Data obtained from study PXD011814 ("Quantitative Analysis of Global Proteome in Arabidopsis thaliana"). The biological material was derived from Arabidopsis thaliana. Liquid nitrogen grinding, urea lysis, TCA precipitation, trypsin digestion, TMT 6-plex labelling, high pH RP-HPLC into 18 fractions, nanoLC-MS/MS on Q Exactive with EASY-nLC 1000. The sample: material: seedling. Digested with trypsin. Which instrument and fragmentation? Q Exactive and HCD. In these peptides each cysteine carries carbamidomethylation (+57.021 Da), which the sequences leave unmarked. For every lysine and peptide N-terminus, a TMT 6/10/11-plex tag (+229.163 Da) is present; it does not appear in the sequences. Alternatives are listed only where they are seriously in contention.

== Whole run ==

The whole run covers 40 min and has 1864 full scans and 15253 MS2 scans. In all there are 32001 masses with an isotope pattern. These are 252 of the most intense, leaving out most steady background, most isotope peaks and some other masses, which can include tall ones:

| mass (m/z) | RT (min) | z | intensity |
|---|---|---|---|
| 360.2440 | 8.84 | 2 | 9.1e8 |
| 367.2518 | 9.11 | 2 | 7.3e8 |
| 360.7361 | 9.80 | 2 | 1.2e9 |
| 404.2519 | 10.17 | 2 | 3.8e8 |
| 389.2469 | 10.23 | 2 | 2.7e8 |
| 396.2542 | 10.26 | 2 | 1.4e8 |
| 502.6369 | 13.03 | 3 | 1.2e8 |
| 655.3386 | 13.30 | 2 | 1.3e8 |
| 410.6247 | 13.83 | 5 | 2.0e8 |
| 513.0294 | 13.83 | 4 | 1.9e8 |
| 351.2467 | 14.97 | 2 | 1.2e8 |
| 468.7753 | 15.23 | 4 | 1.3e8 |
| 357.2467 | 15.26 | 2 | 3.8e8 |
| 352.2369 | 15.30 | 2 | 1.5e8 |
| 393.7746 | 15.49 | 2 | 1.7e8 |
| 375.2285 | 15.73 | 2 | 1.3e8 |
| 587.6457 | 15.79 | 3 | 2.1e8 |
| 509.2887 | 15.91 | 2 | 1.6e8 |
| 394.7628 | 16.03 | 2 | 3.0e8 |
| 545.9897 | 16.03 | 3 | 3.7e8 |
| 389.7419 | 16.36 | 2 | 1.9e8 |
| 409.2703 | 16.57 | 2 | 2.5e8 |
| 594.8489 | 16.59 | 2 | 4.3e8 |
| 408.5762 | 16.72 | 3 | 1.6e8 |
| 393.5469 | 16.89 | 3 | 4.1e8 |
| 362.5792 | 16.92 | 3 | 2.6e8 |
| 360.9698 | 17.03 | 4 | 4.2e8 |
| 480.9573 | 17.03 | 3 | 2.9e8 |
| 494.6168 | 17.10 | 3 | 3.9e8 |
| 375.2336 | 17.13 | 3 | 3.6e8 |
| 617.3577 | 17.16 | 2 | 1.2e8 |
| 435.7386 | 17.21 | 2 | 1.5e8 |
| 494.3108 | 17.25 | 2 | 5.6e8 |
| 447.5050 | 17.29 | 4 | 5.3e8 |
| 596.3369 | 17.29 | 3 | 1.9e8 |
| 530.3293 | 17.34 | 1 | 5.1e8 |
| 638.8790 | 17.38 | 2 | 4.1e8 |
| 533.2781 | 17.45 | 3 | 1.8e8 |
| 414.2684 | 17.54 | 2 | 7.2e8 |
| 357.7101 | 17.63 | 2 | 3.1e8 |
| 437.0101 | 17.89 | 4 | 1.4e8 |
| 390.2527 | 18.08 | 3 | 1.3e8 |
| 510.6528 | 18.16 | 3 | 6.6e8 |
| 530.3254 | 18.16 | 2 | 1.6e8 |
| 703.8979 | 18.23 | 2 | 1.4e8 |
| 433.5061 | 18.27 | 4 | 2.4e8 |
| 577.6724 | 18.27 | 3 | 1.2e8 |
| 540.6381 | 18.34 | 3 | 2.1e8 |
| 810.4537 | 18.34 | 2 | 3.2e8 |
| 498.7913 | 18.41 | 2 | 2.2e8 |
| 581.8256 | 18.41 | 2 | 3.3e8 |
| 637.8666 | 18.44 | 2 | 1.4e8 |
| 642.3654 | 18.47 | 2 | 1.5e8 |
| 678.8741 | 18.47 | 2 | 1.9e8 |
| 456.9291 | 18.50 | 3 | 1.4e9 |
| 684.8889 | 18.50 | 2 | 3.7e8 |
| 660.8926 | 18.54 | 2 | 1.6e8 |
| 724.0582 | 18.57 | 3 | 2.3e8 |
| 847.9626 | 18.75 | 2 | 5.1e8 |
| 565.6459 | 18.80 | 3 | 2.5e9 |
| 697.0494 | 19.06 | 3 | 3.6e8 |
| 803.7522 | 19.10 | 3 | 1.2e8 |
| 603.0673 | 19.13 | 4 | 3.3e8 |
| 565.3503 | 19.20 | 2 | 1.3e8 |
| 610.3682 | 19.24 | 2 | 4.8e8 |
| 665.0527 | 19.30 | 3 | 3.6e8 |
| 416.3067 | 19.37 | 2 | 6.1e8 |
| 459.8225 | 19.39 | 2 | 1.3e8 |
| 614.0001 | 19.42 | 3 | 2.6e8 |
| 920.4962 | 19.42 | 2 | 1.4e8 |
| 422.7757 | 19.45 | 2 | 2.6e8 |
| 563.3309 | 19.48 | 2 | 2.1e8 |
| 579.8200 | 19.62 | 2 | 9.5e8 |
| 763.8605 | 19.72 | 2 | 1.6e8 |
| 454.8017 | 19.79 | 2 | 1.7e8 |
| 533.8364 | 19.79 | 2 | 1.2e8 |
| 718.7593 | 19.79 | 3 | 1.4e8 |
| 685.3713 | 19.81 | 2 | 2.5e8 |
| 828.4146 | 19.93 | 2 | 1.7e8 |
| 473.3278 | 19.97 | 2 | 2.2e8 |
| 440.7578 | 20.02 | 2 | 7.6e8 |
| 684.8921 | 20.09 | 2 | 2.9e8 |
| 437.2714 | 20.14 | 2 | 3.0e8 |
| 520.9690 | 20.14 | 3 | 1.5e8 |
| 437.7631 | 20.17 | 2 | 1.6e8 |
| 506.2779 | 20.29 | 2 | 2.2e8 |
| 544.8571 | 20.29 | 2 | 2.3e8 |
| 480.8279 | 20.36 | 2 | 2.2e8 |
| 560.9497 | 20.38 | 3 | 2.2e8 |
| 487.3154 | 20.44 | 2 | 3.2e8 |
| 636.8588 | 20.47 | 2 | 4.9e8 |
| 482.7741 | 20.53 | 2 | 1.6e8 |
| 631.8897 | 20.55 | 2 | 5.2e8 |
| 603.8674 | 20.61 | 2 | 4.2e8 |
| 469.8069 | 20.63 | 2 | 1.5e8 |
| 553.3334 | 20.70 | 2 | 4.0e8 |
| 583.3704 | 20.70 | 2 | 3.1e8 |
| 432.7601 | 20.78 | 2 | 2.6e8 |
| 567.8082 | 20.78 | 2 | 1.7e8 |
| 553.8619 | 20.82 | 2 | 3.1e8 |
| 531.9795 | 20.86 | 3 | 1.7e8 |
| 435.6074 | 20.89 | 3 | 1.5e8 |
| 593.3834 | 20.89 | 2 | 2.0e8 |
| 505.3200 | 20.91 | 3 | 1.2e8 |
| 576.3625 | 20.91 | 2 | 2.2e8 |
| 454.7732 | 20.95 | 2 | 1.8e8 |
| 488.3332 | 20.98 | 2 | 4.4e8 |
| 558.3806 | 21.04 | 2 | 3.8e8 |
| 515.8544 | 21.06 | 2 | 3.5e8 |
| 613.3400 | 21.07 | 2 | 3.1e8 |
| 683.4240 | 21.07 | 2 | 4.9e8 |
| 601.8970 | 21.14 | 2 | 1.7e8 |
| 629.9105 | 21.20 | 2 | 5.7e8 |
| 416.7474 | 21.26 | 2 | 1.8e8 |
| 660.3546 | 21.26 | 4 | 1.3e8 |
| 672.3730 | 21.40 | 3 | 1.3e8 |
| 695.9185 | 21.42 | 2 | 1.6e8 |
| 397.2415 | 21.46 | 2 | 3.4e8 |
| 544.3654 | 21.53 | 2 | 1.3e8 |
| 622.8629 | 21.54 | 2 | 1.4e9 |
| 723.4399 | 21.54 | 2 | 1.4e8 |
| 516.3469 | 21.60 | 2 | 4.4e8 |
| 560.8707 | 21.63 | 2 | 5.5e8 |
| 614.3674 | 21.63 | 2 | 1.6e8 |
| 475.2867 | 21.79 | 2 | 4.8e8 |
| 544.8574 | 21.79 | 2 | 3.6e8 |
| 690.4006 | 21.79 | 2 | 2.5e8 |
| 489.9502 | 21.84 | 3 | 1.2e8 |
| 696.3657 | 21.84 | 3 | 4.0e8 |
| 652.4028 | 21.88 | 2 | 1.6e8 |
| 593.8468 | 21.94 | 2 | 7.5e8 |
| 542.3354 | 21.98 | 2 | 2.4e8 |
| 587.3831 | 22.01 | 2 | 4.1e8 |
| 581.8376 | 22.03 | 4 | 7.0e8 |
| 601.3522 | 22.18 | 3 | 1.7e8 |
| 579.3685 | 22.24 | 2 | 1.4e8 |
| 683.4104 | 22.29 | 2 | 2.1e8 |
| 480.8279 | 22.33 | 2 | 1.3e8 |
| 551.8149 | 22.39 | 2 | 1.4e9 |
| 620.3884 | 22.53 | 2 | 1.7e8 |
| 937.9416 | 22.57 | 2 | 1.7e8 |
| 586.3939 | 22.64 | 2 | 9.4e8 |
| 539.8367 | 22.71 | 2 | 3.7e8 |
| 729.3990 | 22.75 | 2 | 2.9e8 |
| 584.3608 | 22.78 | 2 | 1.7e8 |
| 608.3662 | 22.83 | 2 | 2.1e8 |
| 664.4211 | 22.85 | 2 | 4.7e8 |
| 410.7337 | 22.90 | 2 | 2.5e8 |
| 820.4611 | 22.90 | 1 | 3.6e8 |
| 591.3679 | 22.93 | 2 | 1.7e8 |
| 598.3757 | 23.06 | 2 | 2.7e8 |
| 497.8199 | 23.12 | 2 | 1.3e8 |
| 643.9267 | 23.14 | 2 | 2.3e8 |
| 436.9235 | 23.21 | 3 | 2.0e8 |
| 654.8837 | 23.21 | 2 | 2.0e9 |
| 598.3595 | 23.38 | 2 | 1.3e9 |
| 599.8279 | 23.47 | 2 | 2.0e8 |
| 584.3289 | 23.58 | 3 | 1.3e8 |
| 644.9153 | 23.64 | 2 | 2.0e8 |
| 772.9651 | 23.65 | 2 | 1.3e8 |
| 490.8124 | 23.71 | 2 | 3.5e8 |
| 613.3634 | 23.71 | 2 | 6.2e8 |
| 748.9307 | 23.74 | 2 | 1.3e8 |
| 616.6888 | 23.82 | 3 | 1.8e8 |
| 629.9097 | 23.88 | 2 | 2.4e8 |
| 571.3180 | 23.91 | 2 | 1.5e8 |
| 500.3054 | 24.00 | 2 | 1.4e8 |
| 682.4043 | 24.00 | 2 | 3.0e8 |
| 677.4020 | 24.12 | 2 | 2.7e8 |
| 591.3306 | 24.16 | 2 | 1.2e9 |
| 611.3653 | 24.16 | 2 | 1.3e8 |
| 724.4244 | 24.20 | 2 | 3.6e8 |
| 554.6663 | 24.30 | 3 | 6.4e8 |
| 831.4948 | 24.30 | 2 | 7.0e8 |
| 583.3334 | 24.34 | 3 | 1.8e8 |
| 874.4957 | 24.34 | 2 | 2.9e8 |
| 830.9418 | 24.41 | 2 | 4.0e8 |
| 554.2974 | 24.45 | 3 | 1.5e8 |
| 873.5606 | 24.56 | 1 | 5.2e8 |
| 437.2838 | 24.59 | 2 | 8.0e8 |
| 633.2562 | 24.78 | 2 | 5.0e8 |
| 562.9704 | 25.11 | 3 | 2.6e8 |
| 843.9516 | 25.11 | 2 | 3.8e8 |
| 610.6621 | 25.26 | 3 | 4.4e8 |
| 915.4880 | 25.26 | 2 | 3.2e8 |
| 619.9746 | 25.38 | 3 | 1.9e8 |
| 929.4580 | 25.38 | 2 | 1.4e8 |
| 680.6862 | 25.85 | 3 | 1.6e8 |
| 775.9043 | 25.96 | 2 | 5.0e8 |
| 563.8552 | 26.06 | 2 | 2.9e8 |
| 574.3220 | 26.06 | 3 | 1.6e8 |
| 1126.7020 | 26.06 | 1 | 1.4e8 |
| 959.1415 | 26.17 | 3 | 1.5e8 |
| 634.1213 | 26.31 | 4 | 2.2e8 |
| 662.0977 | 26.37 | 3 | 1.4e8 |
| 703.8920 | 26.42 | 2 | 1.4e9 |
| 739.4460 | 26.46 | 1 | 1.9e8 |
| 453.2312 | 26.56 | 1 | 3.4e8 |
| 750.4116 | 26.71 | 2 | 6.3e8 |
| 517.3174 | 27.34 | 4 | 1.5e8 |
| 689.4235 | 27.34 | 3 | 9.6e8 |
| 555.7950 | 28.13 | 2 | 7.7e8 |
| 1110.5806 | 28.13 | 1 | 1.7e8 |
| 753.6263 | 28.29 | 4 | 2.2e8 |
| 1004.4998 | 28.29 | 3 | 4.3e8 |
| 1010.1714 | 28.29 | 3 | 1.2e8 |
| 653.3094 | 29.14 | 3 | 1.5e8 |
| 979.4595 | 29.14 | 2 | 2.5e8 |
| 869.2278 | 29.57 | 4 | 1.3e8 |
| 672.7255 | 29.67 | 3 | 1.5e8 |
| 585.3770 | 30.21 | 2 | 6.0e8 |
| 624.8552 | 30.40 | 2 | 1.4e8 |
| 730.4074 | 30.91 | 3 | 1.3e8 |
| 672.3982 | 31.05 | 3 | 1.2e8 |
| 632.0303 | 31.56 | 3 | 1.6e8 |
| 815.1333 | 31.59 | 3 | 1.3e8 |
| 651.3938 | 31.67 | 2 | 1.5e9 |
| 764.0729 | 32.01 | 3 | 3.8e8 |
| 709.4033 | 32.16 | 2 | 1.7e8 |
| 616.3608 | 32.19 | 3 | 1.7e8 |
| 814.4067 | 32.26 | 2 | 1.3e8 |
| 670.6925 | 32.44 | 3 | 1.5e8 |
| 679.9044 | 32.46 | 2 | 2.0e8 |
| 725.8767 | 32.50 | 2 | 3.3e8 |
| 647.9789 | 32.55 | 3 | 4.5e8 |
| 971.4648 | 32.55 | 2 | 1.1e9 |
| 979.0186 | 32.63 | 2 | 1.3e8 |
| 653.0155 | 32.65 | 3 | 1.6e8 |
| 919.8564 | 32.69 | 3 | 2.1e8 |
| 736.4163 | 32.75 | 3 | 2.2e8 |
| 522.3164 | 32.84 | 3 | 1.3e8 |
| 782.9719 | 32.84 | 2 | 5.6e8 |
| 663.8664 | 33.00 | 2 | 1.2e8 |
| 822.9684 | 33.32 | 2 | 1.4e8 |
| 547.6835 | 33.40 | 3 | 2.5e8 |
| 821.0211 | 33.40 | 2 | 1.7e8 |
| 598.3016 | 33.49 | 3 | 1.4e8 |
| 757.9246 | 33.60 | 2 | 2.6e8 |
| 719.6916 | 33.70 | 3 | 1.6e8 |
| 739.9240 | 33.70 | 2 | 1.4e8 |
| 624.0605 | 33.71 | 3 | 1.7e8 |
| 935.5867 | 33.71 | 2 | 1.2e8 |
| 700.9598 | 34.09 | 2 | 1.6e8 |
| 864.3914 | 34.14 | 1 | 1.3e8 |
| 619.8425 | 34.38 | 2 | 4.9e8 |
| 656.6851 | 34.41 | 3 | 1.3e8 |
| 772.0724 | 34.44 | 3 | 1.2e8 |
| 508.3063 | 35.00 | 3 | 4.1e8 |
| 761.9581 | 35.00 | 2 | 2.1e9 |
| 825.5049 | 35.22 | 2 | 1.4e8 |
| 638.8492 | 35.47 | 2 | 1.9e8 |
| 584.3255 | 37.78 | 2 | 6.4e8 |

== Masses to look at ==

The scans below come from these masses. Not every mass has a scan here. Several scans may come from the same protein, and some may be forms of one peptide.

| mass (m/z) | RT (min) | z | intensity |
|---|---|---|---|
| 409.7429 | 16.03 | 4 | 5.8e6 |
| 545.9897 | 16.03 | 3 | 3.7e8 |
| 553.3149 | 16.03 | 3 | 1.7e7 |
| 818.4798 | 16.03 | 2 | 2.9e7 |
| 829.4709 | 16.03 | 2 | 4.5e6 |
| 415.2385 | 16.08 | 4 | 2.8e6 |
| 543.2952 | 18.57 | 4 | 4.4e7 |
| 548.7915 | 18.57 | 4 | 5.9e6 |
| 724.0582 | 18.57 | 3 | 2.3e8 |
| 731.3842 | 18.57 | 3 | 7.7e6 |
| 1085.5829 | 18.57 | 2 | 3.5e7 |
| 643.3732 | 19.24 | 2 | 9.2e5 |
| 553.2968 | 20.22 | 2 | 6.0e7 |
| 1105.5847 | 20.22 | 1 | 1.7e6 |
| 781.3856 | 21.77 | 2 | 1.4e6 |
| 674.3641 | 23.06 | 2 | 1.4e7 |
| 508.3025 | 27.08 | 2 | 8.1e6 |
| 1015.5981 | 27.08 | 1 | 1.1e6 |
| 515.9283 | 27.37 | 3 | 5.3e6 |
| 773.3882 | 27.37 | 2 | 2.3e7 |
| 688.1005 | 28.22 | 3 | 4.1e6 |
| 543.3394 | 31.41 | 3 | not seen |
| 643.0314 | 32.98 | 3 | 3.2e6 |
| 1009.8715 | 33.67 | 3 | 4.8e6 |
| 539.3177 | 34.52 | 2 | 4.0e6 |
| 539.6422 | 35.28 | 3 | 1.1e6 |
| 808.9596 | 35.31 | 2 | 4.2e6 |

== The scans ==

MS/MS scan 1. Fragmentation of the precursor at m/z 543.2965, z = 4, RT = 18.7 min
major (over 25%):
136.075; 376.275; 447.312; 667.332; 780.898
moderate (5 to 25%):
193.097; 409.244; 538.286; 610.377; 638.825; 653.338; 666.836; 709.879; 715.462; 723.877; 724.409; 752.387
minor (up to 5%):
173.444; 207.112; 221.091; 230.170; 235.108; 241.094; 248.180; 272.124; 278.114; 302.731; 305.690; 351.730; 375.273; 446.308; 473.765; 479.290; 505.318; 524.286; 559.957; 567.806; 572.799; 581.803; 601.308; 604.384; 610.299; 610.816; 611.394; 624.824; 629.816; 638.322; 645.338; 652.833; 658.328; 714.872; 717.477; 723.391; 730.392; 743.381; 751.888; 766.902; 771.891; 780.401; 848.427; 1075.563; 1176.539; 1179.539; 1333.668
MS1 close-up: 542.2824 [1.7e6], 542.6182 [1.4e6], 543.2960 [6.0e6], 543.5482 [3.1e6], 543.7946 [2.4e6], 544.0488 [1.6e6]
Labelled peaks: 376.275 y1+ +K; 447.312 y2+ +A; 610.377 y3+ +Y; 305.690 y3++; 351.730 b2++ +KD; 409.244 b3++ +D; 473.765 b4++ +E; 1075.563 b5+ +E; 538.286 b5++; 581.803 b6++ +S; 638.825 b8++ +GG; 1333.668 b9+ +G; 667.332 b9++; 723.877 b10++ +L; 752.387 b11++ +G; 780.898 b12++ +G; 572.799 b6-H2O++; 601.308 b7-H2O++; 629.816 b8-H2O++; 658.328 b9-H2O++; 714.872 b10-H2O++; 743.381 b11-H2O++; 771.891 b12-H2O++; 193.097 GY-CO internal; 207.112 YA-CO internal; 221.091 GY internal; 235.108 YA internal; 278.114 GGY internal; 136.075 imm Y; 230.170 intact tag
Sequence: KDDEESGGGLGGYAK
Estimated confidence: 0.99
Close rivals: -

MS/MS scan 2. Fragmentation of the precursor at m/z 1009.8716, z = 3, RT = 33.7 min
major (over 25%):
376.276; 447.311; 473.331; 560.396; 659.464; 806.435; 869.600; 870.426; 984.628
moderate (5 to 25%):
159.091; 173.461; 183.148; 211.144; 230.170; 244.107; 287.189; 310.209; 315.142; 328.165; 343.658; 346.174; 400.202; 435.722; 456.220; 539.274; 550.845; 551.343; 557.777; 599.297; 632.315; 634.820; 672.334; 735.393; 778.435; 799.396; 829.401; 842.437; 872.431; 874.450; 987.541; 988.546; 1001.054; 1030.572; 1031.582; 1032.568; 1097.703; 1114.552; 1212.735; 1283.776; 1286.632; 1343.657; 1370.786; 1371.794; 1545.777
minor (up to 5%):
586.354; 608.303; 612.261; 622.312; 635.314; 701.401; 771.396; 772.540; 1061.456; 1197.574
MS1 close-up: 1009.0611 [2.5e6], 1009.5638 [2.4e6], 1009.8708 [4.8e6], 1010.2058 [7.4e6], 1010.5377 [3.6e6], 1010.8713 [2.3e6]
Labelled peaks: 376.276 y1+ +K; 447.311 y2+ +A; 560.396 y3+ +I; 659.464 y4+ +V; 772.540 y5+ +L; 869.600 y6+ +P; 984.628 y7+ +D; 1097.703 y8+ +L; 1212.735 y9+ +D; 1283.776 y10+ +A; 1370.786 y11+ +S; 287.189 b1+ +G; 539.274 b3+ +HD; 343.658 b4++ +M[Oxidation]; 799.396 b5+ +L; 400.202 b5++; 870.426 b6+ +A; 435.722 b6++; 1114.552 b8+ +PF; 557.777 b8++; 608.303 b9++ +T; 1286.632 b10+ +A; 1343.657 b11+ +G; 672.334 b11++; 829.401 b13++ +WQ; 622.312 b4-CH4SO+; 735.393 b5-CH4SO+; 806.435 b6-CH4SO+; 1197.574 b9-H2O+; 599.297 b9-H2O++; 634.820 b10-H2O++; 771.396 a5+; 842.437 a6+; 183.148 PL-CO internal; 211.144 PL internal; 244.107 GW internal; 310.209 PLV internal; 315.142 WQ internal; 328.165 PFT-H2O internal; 346.174 PFT internal; 159.091 imm W; 230.170 intact tag; 1371.794 y11+ M+1
Sequence: GHDM[Oxidation]LAPFTAGWQSADLDPLVIAK
Estimated confidence: 0.99
Close rivals: -

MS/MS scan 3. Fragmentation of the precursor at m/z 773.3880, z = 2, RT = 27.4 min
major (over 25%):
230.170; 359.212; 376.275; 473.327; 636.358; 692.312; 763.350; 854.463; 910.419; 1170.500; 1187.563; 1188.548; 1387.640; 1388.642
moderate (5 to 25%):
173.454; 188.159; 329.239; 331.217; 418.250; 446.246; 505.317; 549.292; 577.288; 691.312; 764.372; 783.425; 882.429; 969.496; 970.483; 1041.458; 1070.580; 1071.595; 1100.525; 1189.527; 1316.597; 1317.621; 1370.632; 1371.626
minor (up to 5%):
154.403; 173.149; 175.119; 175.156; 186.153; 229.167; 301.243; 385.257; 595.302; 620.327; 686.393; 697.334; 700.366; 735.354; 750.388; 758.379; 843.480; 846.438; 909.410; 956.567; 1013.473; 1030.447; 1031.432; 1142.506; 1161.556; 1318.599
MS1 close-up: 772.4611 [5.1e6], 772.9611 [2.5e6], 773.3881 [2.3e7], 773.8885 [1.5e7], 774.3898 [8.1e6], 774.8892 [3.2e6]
Labelled peaks: 376.275 y1+ +K; 505.317 y2+ +E; 636.358 y3+ +M; 783.425 y4+ +F; 854.463 y5+ +A; 969.496 y6+ +D; 1100.525 y7+ +M; 1187.563 y8+ +S; 359.212 b1+ +E; 446.246 b2+ +S; 577.288 b3+ +M; 692.312 b4+ +D; 763.350 b5+ +A; 910.419 b6+ +F; 1041.458 b7+ +M; 1170.500 b8+ +E; 331.217 a1+; 418.250 a2+; 549.292 a3+; 735.354 a5+; 882.429 a6+; 1142.506 a8+; 230.170 intact tag
Sequence: ESMDAFMEK
Estimated confidence: 0.99
Close rivals: -

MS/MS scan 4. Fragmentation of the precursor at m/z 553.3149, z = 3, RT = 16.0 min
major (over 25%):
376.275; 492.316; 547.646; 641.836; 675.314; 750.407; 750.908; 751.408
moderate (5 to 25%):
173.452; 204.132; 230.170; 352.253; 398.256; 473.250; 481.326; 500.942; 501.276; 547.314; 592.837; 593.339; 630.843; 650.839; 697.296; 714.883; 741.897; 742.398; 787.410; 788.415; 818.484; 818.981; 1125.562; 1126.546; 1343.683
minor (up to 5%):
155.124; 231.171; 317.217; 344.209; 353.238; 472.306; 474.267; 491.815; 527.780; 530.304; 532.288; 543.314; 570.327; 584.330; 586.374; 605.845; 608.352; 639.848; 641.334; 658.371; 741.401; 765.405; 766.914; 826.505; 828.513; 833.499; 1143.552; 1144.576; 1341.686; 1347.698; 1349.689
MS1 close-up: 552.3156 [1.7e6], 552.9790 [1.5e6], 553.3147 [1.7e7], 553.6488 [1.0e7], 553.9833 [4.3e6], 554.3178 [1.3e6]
Labelled peaks: 376.275 y1+ +K; 481.326 y4++ +KLD; 593.339 y6++ +SD[Cation:Na]; 344.209 b1+ +N; 473.250 b2+ +E; 697.296 b4+ +SD[Cation:Na]; 527.780 b5++ +K; 641.836 b7++ +LD; 586.374 y3-H2O+; 532.288 a3+; 547.314 precursor-H2O+++; 547.646 precursor-NH3+++; 230.170 intact tag
Sequence: NESDKLDK with a sodium ion in place of a proton (+21.982 Da) (unlocalised)
Estimated confidence: 0.90
Close rivals: -

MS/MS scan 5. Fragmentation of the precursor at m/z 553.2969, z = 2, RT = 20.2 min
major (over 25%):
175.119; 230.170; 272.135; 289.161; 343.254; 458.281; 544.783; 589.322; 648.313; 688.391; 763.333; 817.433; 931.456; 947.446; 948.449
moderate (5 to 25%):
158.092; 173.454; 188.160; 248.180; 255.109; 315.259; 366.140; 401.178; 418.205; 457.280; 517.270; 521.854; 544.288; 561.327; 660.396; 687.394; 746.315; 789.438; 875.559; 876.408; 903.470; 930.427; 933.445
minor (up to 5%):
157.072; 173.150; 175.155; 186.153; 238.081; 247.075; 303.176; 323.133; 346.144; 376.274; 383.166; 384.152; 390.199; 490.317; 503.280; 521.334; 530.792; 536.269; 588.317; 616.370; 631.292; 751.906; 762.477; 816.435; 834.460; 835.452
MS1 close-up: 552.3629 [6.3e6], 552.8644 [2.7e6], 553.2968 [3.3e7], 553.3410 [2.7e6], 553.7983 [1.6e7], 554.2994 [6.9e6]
Labelled peaks: 175.119 y1+ +R; 289.161 y2+ +N; 418.205 y3+ +E; 517.270 y4+ +V; 648.313 y5+ +M; 763.333 y6+ +D; 343.254 b1+ +I; 458.281 b2+ +D; 589.322 b3+ +M; 688.391 b4+ +V; 817.433 b5+ +E; 158.092 y1-NH3+; 272.135 y2-NH3+; 401.178 y3-NH3+; 631.292 y5-NH3+; 746.315 y6-NH3+; 315.259 a1+; 561.327 a3+; 660.396 a4+; 789.438 a5+; 544.288 precursor-H2O++; 544.783 precursor-NH3++; 247.075 DM internal; 346.144 DMV internal; 230.170 intact tag
Sequence: IDMVENR
Estimated confidence: 0.99
Close rivals: -

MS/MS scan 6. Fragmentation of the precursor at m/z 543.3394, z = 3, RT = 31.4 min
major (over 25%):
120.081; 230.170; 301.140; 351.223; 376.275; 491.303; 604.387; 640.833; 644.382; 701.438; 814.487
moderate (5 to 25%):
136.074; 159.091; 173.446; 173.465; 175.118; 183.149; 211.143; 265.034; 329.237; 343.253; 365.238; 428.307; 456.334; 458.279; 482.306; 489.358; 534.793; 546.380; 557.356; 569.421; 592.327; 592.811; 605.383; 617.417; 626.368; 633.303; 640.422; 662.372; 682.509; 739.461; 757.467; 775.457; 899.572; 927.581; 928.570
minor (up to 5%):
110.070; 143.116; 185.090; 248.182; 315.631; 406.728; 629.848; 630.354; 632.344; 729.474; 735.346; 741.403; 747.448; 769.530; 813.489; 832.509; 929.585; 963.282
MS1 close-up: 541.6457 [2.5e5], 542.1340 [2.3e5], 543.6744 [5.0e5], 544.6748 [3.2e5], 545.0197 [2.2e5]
Labelled peaks: 376.275 y1+ +K; 491.303 y2+ +D; 604.387 y3+ +L; 701.438 y4+ +P; 351.223 y4++; 329.237 b1+ +V; 428.307 b2+ +V; 557.356 b3+ +E; 644.382 b4+ +S; 757.467 b5+ +L; 814.487 b6+ +G; 626.368 b4-H2O+; 739.461 b5-H2O+; 729.474 a5+; 183.149 LP-CO internal; 211.143 LP internal; 230.170 intact tag
Sequence: VVESLGLPLDK
Estimated confidence: 0.99
Close rivals: -

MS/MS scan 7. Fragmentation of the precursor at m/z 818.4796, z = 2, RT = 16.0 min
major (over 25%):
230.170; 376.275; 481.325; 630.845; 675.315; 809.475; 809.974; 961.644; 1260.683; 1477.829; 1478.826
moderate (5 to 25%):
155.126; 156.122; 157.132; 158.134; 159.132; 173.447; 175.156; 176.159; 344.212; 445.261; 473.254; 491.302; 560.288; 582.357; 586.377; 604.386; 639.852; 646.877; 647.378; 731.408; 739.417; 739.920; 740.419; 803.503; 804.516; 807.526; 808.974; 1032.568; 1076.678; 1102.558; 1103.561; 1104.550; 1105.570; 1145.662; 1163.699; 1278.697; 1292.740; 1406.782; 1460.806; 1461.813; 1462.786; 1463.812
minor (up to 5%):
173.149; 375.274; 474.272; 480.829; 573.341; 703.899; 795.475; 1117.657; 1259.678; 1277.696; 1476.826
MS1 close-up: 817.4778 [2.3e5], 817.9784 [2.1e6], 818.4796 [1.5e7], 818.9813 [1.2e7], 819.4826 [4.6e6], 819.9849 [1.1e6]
Compared with scan 4, the neutral mass is about 21.98 Da lighter. Recurring here: that scan's b1+, b2+, y1+ and y4++. Moved by the same mass, divided by the ion's charge: scan 4's b4+ to 675.315, b7++ to 630.845, y6++ to 582.357.
Labelled peaks: 376.275 y1+ +K; 491.302 y2+ +D; 604.386 y3+ +L; 961.644 y4+ +K; 481.325 y4++; 1076.678 y5+ +D; 1163.699 y6+ +S; 582.357 y6++; 1292.740 y7+ +E; 646.877 y7++; 344.212 b1+ +N; 473.254 b2+ +E; 560.288 b3+ +S; 675.315 b4+ +D; 1032.568 b5+ +K; 1145.662 b6+ +L; 1260.683 b7+ +D; 630.845 b7++; 474.272 y2-NH3+; 586.377 y3-H2O+; 445.261 a2+; 1117.657 a6+; 809.475 precursor-H2O++; 809.974 precursor-NH3++; 230.170 intact tag; 647.378 y7++ M+1
Sequence: NESDKLDK
Estimated confidence: 0.99
Close rivals: -

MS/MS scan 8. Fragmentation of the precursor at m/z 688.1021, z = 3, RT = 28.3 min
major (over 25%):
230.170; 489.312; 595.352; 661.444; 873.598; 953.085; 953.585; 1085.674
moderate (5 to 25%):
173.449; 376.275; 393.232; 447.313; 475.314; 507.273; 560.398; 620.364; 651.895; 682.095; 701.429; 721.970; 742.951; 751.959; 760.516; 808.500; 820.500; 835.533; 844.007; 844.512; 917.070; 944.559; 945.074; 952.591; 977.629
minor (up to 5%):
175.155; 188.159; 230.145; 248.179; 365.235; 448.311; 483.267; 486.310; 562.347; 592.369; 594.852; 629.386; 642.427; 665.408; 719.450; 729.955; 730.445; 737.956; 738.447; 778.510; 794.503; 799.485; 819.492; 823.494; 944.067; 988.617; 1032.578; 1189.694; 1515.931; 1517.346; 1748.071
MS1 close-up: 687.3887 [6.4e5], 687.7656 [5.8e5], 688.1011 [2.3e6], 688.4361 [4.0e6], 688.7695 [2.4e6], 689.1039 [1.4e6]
Labelled peaks: 376.275 y1+ +K; 447.313 y2+ +A; 560.398 y3+ +L; 661.444 y4+ +T; 760.516 y5+ +V; 873.598 y6+ +L; 988.617 y7+ +D; 1085.674 y8+ +P; 721.970 y9++ +K; 778.510 y10++ +I; 835.533 y11++ +N; 393.232 b1+ +Y; 507.273 b2+ +N; 620.364 b3+ +I; 977.629 b4+ +K; 489.312 b4++; 1189.694 b6+ +PD; 595.352 b6++; 651.895 b7++ +L; 701.429 b8++ +V; 751.959 b9++ +T; 808.500 b10++ +L; 844.007 b11++ +A; 742.951 b9-H2O++; 799.485 b10-H2O++; 365.235 a1+; 592.369 a3+; 682.095 precursor-H2O+++; 230.170 intact tag; 844.512 b11++ M+1
Sequence: YNIKPDLVTLAK
Estimated confidence: 0.99
Close rivals: -

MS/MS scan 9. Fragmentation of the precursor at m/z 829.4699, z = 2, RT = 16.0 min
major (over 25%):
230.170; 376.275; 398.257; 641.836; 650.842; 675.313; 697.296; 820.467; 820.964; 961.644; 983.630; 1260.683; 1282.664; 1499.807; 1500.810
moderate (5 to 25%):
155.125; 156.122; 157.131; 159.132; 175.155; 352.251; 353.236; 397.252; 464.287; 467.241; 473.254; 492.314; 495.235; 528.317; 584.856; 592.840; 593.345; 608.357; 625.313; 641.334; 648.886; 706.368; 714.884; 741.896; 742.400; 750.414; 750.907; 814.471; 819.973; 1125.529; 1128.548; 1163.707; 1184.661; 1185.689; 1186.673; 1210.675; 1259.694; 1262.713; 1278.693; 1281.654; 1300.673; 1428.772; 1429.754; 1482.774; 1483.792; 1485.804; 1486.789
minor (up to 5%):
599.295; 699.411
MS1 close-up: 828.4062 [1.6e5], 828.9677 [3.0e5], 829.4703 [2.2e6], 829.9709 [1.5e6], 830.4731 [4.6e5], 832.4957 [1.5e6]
Labelled peaks: nothing assigned
Sequence: unassigned

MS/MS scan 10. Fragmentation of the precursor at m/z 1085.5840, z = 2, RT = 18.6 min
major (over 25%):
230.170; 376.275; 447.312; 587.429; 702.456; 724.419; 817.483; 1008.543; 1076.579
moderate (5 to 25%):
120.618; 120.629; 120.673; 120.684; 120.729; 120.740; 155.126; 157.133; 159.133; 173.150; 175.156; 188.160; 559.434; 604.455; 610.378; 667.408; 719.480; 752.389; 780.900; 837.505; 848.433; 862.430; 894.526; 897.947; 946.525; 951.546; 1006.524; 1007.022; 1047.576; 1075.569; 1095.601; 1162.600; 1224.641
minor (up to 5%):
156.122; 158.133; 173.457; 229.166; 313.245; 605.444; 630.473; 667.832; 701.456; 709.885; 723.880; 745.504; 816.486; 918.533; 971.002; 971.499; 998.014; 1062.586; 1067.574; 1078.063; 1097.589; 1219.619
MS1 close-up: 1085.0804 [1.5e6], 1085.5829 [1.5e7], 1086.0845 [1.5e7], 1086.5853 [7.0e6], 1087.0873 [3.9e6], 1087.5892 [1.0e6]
The same neutral mass as scan 1, at another charge and at about the same time. Shared peaks include that scan's b5+, b10++, b11++, b12++, y1+, y2+ and y3+.
Labelled peaks: 376.275 y1+ +K; 447.312 y2+ +A; 610.378 y3+ +Y; 724.419 y5+ +GG; 837.505 y6+ +L; 894.526 y7+ +G; 951.546 y8+ +G; 1095.601 y10+ +SG; 1224.641 y11+ +E; 587.429 b1+ +K; 702.456 b2+ +D; 817.483 b3+ +D; 946.525 b4+ +E; 1075.569 b5+ +E; 1162.600 b6+ +S; 1219.619 b7+ +G; 723.880 b10++ +GGL; 752.389 b11++ +G; 780.900 b12++ +G; 862.430 b13++ +Y; 897.947 b14++ +A; 559.434 a1+; 918.533 a4+; 1047.576 a5+; 1076.579 precursor-H2O++; 230.170 intact tag
Sequence: KDDEESGGGLGGYAK
Estimated confidence: 0.99
Close rivals: -

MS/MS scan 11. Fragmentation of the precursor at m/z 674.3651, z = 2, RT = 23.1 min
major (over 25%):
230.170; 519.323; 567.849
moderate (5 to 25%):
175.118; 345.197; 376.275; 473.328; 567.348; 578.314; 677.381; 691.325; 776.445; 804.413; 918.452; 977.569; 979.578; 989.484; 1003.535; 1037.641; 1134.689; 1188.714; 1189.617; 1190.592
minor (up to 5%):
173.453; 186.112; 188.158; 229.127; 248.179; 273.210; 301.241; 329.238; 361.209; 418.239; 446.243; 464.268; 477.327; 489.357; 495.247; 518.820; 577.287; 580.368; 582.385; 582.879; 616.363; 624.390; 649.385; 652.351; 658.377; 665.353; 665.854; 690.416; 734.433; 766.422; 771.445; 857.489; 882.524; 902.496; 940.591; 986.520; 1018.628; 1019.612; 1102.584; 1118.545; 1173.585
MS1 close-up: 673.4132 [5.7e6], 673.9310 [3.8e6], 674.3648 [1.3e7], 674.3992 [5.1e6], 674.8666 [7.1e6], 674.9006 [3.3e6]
Labelled peaks: 175.118 y1+ +R; 771.445 y7+; 902.496 y8+ +M; 1003.535 y9+ +T; 345.197 b1+ +D; 446.243 b2+ +T; 577.287 b3+ +M; 691.325 b4+ +N; 804.413 b5+ +I; 918.452 b6+ +N; 989.484 b7+ +A; 1102.584 b8+ +L; 229.127 y2-NH3+; 986.520 y9-NH3+; 665.353 precursor-H2O++; 665.854 precursor-NH3++; 230.170 intact tag
Sequence: DTMNINALAR
Estimated confidence: 0.99
Close rivals: -

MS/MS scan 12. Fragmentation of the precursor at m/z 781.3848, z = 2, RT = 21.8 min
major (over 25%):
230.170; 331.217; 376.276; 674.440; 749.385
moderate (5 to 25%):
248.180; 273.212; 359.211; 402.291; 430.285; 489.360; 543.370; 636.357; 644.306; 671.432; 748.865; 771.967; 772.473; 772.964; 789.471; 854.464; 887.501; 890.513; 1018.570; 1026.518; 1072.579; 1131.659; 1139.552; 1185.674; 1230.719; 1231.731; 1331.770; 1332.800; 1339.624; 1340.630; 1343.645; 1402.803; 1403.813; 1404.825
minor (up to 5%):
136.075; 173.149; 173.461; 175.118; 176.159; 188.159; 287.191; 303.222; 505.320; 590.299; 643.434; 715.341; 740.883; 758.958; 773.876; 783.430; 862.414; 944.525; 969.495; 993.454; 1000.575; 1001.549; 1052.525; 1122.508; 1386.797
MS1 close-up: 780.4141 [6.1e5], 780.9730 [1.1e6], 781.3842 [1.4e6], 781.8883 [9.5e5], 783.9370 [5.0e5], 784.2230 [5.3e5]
Compared with scan 3, the neutral mass is about 15.99 Da heavier. Recurring here: scan 3's b1+, y1+, y2+, y3+, y4+, y5+ and y6+.
Labelled peaks: 376.276 y1+ +K; 505.320 y2+ +E; 636.357 y3+ +M; 783.430 y4+ +F; 854.464 y5+ +A; 969.495 y6+ +D; 359.211 b1+ +E; 1052.525 y7-CH4SO+; 644.306 b4-CH4SO+; 715.341 b5-CH4SO+; 862.414 b6-CH4SO+; 993.454 b7-CH4SO+; 331.217 a1+; 749.385 precursor-CH4SO++; 230.170 intact tag
Sequence: ESM[Oxidation]DAFMEK
Estimated confidence: 0.90
Close rivals: -
Probably mixed in: TVLQTDGQLK, 2+, precursor 780.97. Ions: 430.285 b2+; 489.360 y2+; 543.370 b3+; 671.432 b4+; 674.440 y4+; 772.473 b5+; 789.471 y5+; 887.501 b6+; 890.513 y6+; 944.525 b7+; 1018.570 y7+; 1072.579 b8+; 1131.659 y8+; 1185.674 b9+; 1230.719 y9+

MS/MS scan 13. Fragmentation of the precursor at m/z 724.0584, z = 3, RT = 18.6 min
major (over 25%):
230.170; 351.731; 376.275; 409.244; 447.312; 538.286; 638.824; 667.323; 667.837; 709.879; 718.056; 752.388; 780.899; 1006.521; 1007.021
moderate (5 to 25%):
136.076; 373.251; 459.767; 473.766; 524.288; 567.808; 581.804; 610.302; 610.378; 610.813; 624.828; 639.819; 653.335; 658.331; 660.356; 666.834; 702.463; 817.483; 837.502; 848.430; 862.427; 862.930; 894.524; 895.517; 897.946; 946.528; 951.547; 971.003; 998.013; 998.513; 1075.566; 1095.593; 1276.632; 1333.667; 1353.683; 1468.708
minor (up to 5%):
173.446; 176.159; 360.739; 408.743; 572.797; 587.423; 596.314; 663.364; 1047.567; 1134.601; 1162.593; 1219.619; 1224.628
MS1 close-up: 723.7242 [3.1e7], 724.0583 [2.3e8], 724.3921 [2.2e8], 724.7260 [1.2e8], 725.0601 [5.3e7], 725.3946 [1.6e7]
Same neutral mass as scan 10, at another charge and at about the same time. Recurring here: scan 10's y1+, y2+, y3+, y6+, y7+, y8+, y10+ and y11+.
Labelled peaks: 376.275 y1+ +K; 447.312 y2+ +A; 610.378 y3+ +Y; 837.502 y6+ +LGG; 894.524 y7+ +G; 951.547 y8+ +G; 1095.593 y10+ +SG; 1224.628 y11+ +E; 1353.683 y12+ +E; 1468.708 y13+ +D; 587.423 b1+ +K; 351.731 b2++ +D; 817.483 b3+ +D; 409.244 b3++; 946.528 b4+ +E; 473.766 b4++; 1075.566 b5+ +E; 538.286 b5++; 1162.593 b6+ +S; 581.804 b6++; 1219.619 b7+ +G; 1276.632 b8+ +G; 638.824 b8++; 1333.667 b9+ +G; 752.388 b11++ +LG; 780.899 b12++ +G; 862.427 b13++ +Y; 897.946 b14++ +A; 572.797 b6-H2O++; 658.331 b9-H2O++; 1047.567 a5+; 1134.601 a6+; 718.056 precursor-H2O+++; 136.076 imm Y; 230.170 intact tag; 862.930 b13++ M+1
Sequence: KDDEESGGGLGGYAK
Estimated confidence: 0.99
Close rivals: -

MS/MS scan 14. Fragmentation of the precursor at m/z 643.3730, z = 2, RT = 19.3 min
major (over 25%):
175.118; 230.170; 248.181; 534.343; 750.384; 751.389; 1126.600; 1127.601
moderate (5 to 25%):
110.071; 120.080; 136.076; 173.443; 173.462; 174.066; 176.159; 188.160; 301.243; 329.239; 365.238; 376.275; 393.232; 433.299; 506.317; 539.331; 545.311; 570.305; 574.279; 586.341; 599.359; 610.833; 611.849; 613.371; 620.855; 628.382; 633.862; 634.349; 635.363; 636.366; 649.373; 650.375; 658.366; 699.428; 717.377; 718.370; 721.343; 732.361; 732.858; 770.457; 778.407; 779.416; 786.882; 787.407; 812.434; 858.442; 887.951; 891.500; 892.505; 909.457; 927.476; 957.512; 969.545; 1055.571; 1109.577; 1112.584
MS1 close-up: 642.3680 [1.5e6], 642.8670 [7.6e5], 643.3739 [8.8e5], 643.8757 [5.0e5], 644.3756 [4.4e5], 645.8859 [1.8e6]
Labelled peaks: 175.118 y1+ +R; 658.366 y7+; 787.407 y8+ +E; 858.442 y9+ +A; 957.512 y10+ +V; 329.239 b1+ +V; 628.382 b4+ +VAE; 699.428 b5+ +A; 770.457 b6+ +A; 969.545 b8+ +QA; 570.305 y6-NH3+; 301.243 a1+; 230.170 intact tag
Sequence: VVAEAAQAAAR
Estimated confidence: 0.90
Close rivals: -

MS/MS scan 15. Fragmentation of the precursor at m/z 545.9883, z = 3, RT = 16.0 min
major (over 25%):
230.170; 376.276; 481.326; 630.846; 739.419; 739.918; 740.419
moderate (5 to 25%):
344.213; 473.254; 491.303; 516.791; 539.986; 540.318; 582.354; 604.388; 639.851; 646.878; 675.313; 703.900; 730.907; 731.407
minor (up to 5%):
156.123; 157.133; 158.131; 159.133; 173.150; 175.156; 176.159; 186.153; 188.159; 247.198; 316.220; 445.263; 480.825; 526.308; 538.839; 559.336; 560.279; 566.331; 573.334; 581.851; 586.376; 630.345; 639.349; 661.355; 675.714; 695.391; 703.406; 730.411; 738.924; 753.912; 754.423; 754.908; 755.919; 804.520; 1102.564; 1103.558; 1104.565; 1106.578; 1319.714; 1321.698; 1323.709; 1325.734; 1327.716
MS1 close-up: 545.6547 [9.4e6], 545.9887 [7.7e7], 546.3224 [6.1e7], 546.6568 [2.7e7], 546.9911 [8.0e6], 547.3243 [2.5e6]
Same neutral mass as scan 7, at another charge and at about the same time. Recurring here: scan 7's b4+, b7++, y1+, y2+, y3+, y4++, y6++ and y7++.
Labelled peaks: 376.276 y1+ +K; 491.303 y2+ +D; 604.388 y3+ +L; 481.326 y4++ +K; 538.839 y5++ +D; 582.354 y6++ +S; 646.878 y7++ +E; 344.213 b1+ +N; 473.254 b2+ +E; 560.279 b3+ +S; 675.313 b4+ +D; 516.791 b5++ +K; 573.334 b6++ +L; 630.846 b7++ +D; 586.376 y3-H2O+; 316.220 a1+; 445.263 a2+; 539.986 precursor-H2O+++; 540.318 precursor-NH3+++; 230.170 intact tag
Sequence: NESDKLDK
Estimated confidence: 0.99
Close rivals: -

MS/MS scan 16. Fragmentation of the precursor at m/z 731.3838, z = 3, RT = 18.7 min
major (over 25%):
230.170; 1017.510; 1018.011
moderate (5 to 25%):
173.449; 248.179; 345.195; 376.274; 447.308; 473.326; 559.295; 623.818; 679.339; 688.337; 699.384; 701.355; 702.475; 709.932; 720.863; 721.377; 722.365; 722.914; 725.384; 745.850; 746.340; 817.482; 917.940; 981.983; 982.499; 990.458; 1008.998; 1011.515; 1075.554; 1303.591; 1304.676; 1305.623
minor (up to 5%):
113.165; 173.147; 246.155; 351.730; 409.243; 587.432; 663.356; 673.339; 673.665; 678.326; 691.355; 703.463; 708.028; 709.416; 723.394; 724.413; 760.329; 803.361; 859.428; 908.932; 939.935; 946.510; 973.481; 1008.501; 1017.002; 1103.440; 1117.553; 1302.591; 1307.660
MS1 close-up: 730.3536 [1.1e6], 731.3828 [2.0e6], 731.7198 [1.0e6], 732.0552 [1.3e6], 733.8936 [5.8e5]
Labelled peaks: nothing assigned
Sequence: no reliable match

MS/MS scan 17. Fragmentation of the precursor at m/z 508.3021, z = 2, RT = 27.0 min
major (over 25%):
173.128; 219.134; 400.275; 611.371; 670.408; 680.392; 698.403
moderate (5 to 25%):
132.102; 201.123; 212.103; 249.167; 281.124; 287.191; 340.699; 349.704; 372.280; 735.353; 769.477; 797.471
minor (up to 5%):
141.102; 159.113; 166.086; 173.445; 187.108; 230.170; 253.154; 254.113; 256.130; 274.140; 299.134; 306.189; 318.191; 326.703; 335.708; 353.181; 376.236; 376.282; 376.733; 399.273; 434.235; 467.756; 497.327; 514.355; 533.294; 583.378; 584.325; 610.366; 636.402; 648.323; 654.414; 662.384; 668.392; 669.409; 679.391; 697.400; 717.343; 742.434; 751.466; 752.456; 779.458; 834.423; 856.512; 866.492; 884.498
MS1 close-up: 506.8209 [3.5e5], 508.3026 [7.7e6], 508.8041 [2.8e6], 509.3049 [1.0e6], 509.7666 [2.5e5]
Labelled peaks: 132.102 y1+ +I; 219.134 y2+ +S; 287.191 b1+ +G; 400.275 b2+ +I; 497.327 b3+ +P; 611.371 b4+ +N; 698.403 b5+ +S; 797.471 b6+ +V; 884.498 b7+ +S; 201.123 y2-H2O+; 680.392 b5-H2O+; 779.458 b6-H2O+; 866.492 b7-H2O+; 372.280 a2+; 583.378 a4+; 670.408 a5+; 769.477 a6+; 856.512 a7+; 159.113 SV-CO internal; 187.108 SV internal; 212.103 PN internal; 256.130 SVS-H2O internal; 274.140 SVS internal; 281.124 PNS-H2O internal; 299.134 PNS internal; 230.170 intact tag
Sequence: GIPNSVSI
Estimated confidence: 0.99
Close rivals: -

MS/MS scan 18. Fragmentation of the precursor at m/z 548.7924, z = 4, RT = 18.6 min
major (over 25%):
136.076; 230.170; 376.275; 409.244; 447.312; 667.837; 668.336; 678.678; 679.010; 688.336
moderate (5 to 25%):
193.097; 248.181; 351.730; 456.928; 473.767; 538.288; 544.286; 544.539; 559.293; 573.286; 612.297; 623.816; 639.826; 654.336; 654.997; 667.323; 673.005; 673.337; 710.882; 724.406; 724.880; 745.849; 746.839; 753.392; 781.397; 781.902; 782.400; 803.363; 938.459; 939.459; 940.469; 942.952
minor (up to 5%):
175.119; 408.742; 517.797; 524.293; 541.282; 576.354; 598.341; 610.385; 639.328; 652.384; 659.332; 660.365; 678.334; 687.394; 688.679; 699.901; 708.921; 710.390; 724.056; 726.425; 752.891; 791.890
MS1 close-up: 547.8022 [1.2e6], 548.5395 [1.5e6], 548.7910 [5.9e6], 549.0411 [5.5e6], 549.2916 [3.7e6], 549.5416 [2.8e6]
Labelled peaks: nothing assigned
Sequence: not identified

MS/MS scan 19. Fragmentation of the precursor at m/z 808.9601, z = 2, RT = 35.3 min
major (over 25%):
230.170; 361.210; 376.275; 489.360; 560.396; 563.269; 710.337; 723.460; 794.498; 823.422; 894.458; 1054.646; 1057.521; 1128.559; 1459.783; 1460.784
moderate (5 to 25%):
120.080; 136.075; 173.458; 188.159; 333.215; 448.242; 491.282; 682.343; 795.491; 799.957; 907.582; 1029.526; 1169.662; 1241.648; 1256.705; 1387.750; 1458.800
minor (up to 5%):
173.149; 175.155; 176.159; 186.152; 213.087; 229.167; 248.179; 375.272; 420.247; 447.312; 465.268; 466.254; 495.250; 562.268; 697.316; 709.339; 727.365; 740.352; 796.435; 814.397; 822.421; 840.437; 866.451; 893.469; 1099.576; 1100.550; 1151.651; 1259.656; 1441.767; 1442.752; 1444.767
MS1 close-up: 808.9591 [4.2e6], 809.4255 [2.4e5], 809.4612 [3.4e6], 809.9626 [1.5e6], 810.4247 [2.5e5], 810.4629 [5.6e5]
Labelled peaks: 376.275 y1+ +K; 489.360 y2+ +L; 560.396 y3+ +A; 723.460 y4+ +Y; 794.498 y5+ +A; 907.582 y6+ +L; 1054.646 y7+ +F; 1256.705 y9+ +SD; 361.210 b1+ +M; 448.242 b2+ +S; 563.269 b3+ +D; 710.337 b4+ +F; 823.422 b5+ +L; 894.458 b6+ +A; 1057.521 b7+ +Y; 1128.559 b8+ +A; 1241.648 b9+ +L; 333.215 a1+; 420.247 a2+; 682.343 a4+; 1029.526 a7+; 799.957 precursor-H2O++; 120.080 imm F; 136.075 imm Y; 230.170 intact tag
Sequence: MSDFLAYALK
Estimated confidence: 0.99
Close rivals: -

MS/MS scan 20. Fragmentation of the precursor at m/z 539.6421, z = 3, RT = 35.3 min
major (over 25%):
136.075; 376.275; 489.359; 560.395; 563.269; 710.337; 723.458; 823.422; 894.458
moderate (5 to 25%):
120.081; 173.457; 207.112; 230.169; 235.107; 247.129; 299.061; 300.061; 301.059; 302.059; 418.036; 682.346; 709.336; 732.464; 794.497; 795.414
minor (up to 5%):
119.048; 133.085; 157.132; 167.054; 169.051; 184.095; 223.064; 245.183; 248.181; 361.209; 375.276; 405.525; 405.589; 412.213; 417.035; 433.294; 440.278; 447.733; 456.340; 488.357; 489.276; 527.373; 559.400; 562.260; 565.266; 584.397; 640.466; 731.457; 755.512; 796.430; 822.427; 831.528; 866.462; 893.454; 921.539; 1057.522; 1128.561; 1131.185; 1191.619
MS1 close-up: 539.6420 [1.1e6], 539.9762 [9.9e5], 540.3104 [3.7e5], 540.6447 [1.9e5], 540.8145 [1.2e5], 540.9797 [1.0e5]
The same neutral mass as scan 19, at another charge and at about the same time. Recurring here: scan 19's b6+, b7+, b8+, y1+, y2+, y3+, y4+ and y5+.
Labelled peaks: 376.275 y1+ +K; 489.359 y2+ +L; 245.183 y2++; 560.395 y3+ +A; 723.458 y4+ +Y; 794.497 y5+ +A; 361.209 b1+ +M; 563.269 b3+ +SD; 710.337 b4+ +F; 823.422 b5+ +L; 894.458 b6+ +A; 1057.522 b7+ +Y; 1128.561 b8+ +A; 682.346 a4+; 866.462 a6+; 207.112 AY-CO internal; 235.107 AY internal; 120.081 imm F; 136.075 imm Y; 230.169 intact tag
Sequence: MSDFLAYALK
Estimated confidence: 0.99
Close rivals: -

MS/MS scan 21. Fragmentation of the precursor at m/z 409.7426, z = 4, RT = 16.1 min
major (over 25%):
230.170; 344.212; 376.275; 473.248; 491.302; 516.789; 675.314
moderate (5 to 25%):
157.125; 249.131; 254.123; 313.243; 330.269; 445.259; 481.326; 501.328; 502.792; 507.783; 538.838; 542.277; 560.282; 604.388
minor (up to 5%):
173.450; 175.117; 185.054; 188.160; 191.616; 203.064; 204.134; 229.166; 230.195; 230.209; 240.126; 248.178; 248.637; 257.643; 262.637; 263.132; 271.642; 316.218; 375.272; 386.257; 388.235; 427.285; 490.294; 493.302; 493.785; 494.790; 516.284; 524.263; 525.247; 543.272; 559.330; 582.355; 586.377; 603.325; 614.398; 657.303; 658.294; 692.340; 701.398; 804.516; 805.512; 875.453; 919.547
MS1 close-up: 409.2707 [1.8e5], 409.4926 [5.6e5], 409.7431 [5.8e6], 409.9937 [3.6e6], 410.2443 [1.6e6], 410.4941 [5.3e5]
The same neutral mass as scan 15, at another charge and at about the same time. Recurring here: scan 15's b4+, b5++, y1+, y2+, y3+, y4++, y5++ and y6++.
Labelled peaks: 376.275 y1+ +K; 491.302 y2+ +D; 604.388 y3+ +L; 481.326 y4++ +K; 538.838 y5++ +D; 582.355 y6++ +S; 344.212 b1+ +N; 560.282 b3+ +ES; 675.314 b4+ +D; 516.789 b5++ +K; 586.377 y3-H2O+; 542.277 b3-H2O+; 657.303 b4-H2O+; 507.783 b5-H2O++; 316.218 a1+; 445.259 a2+; 185.054 SD-H2O internal; 203.064 SD internal; 701.398 DKLD internal; 230.170 intact tag
Sequence: NESDKLDK
Estimated confidence: 0.99
Close rivals: -

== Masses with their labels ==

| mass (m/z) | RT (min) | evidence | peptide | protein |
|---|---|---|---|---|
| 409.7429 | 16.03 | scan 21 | NESDKLDK | At1g13930 |
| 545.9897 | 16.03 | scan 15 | NESDKLDK | At1g13930 |
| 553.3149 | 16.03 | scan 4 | NESDKLDK plus a sodium ion in place of a proton (+21.982 Da), site not determined | At1g13930 |
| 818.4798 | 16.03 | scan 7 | NESDKLDK | At1g13930 |
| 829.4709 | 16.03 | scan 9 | unknown | - |
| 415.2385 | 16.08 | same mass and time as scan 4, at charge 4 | NESDKLDK with a sodium ion in place of a proton (+21.982 Da); the site is not settled | At1g13930 |
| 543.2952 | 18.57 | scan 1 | KDDEESGGGLGGYAK | At1g13930 |
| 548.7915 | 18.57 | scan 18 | unknown | - |
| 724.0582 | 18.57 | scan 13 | KDDEESGGGLGGYAK | At1g13930 |
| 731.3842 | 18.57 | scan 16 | unknown | - |
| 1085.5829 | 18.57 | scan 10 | KDDEESGGGLGGYAK | At1g13930 |
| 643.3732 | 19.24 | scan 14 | VVAEAAQAAAR | At1g13930 |
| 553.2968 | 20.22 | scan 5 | IDMVENR | At4g24830 |
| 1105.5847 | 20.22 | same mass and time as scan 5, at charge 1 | IDMVENR | At4g24830 |
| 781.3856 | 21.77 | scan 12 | ESM[Oxidation]DAFMEK | At4g24830 |
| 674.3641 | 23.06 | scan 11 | DTMNINALAR | LOX1 (or a close relative) |
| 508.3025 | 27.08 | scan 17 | GIPNSVSI | LOX1 (or a close relative) |
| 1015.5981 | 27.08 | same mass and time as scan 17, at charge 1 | GIPNSVSI | LOX1 (or a close relative) |
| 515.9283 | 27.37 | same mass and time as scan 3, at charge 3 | ESMDAFMEK | At4g24830 |
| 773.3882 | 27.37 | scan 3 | ESMDAFMEK | At4g24830 |
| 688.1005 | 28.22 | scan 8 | YNIKPDLVTLAK | POP2 |
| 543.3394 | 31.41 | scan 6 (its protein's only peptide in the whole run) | VVESLGLPLDK | hypothetical protein (A0A7G2DWT3) (rests on one peptide) |
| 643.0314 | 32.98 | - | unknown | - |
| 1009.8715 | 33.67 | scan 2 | GHDM[Oxidation]LAPFTAGWQSADLDPLVIAK | POP2 |
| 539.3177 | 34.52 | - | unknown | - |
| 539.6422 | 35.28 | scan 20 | MSDFLAYALK | LOX1 |
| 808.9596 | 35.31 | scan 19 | MSDFLAYALK | LOX1 |

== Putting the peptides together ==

- Scans 1, 4, 7, 10, 13, 14, 15 and 21: 3 peptides of Nodulin-related protein 2 (At1g13930, Q9XI93). These scans cover residues 46-64 and 134-148 of its 155 residues.
- Scans 2 and 8: 2 peptides of Gamma-aminobutyrate transaminase POP2, mitochondrial (POP2, Q94CE5). These scans cover residues 52-75 and 316-327 of its 504 residues.
- Scans 3, 5 and 12: 2 peptides of Argininosuccinate synthase, chloroplastic (At4g24830, Q9SZX3). These scans cover residues 351-357 and 417-425 of its 494 residues.
- Scans 11, 17, 19 and 20: 3 peptides of Linoleate 9S-lipoxygenase 1 (LOX1, Q06327). These scans cover residues 269-278, 554-563 and 852-859 of its 859 residues. 2 of the peptides could also come from a close relative.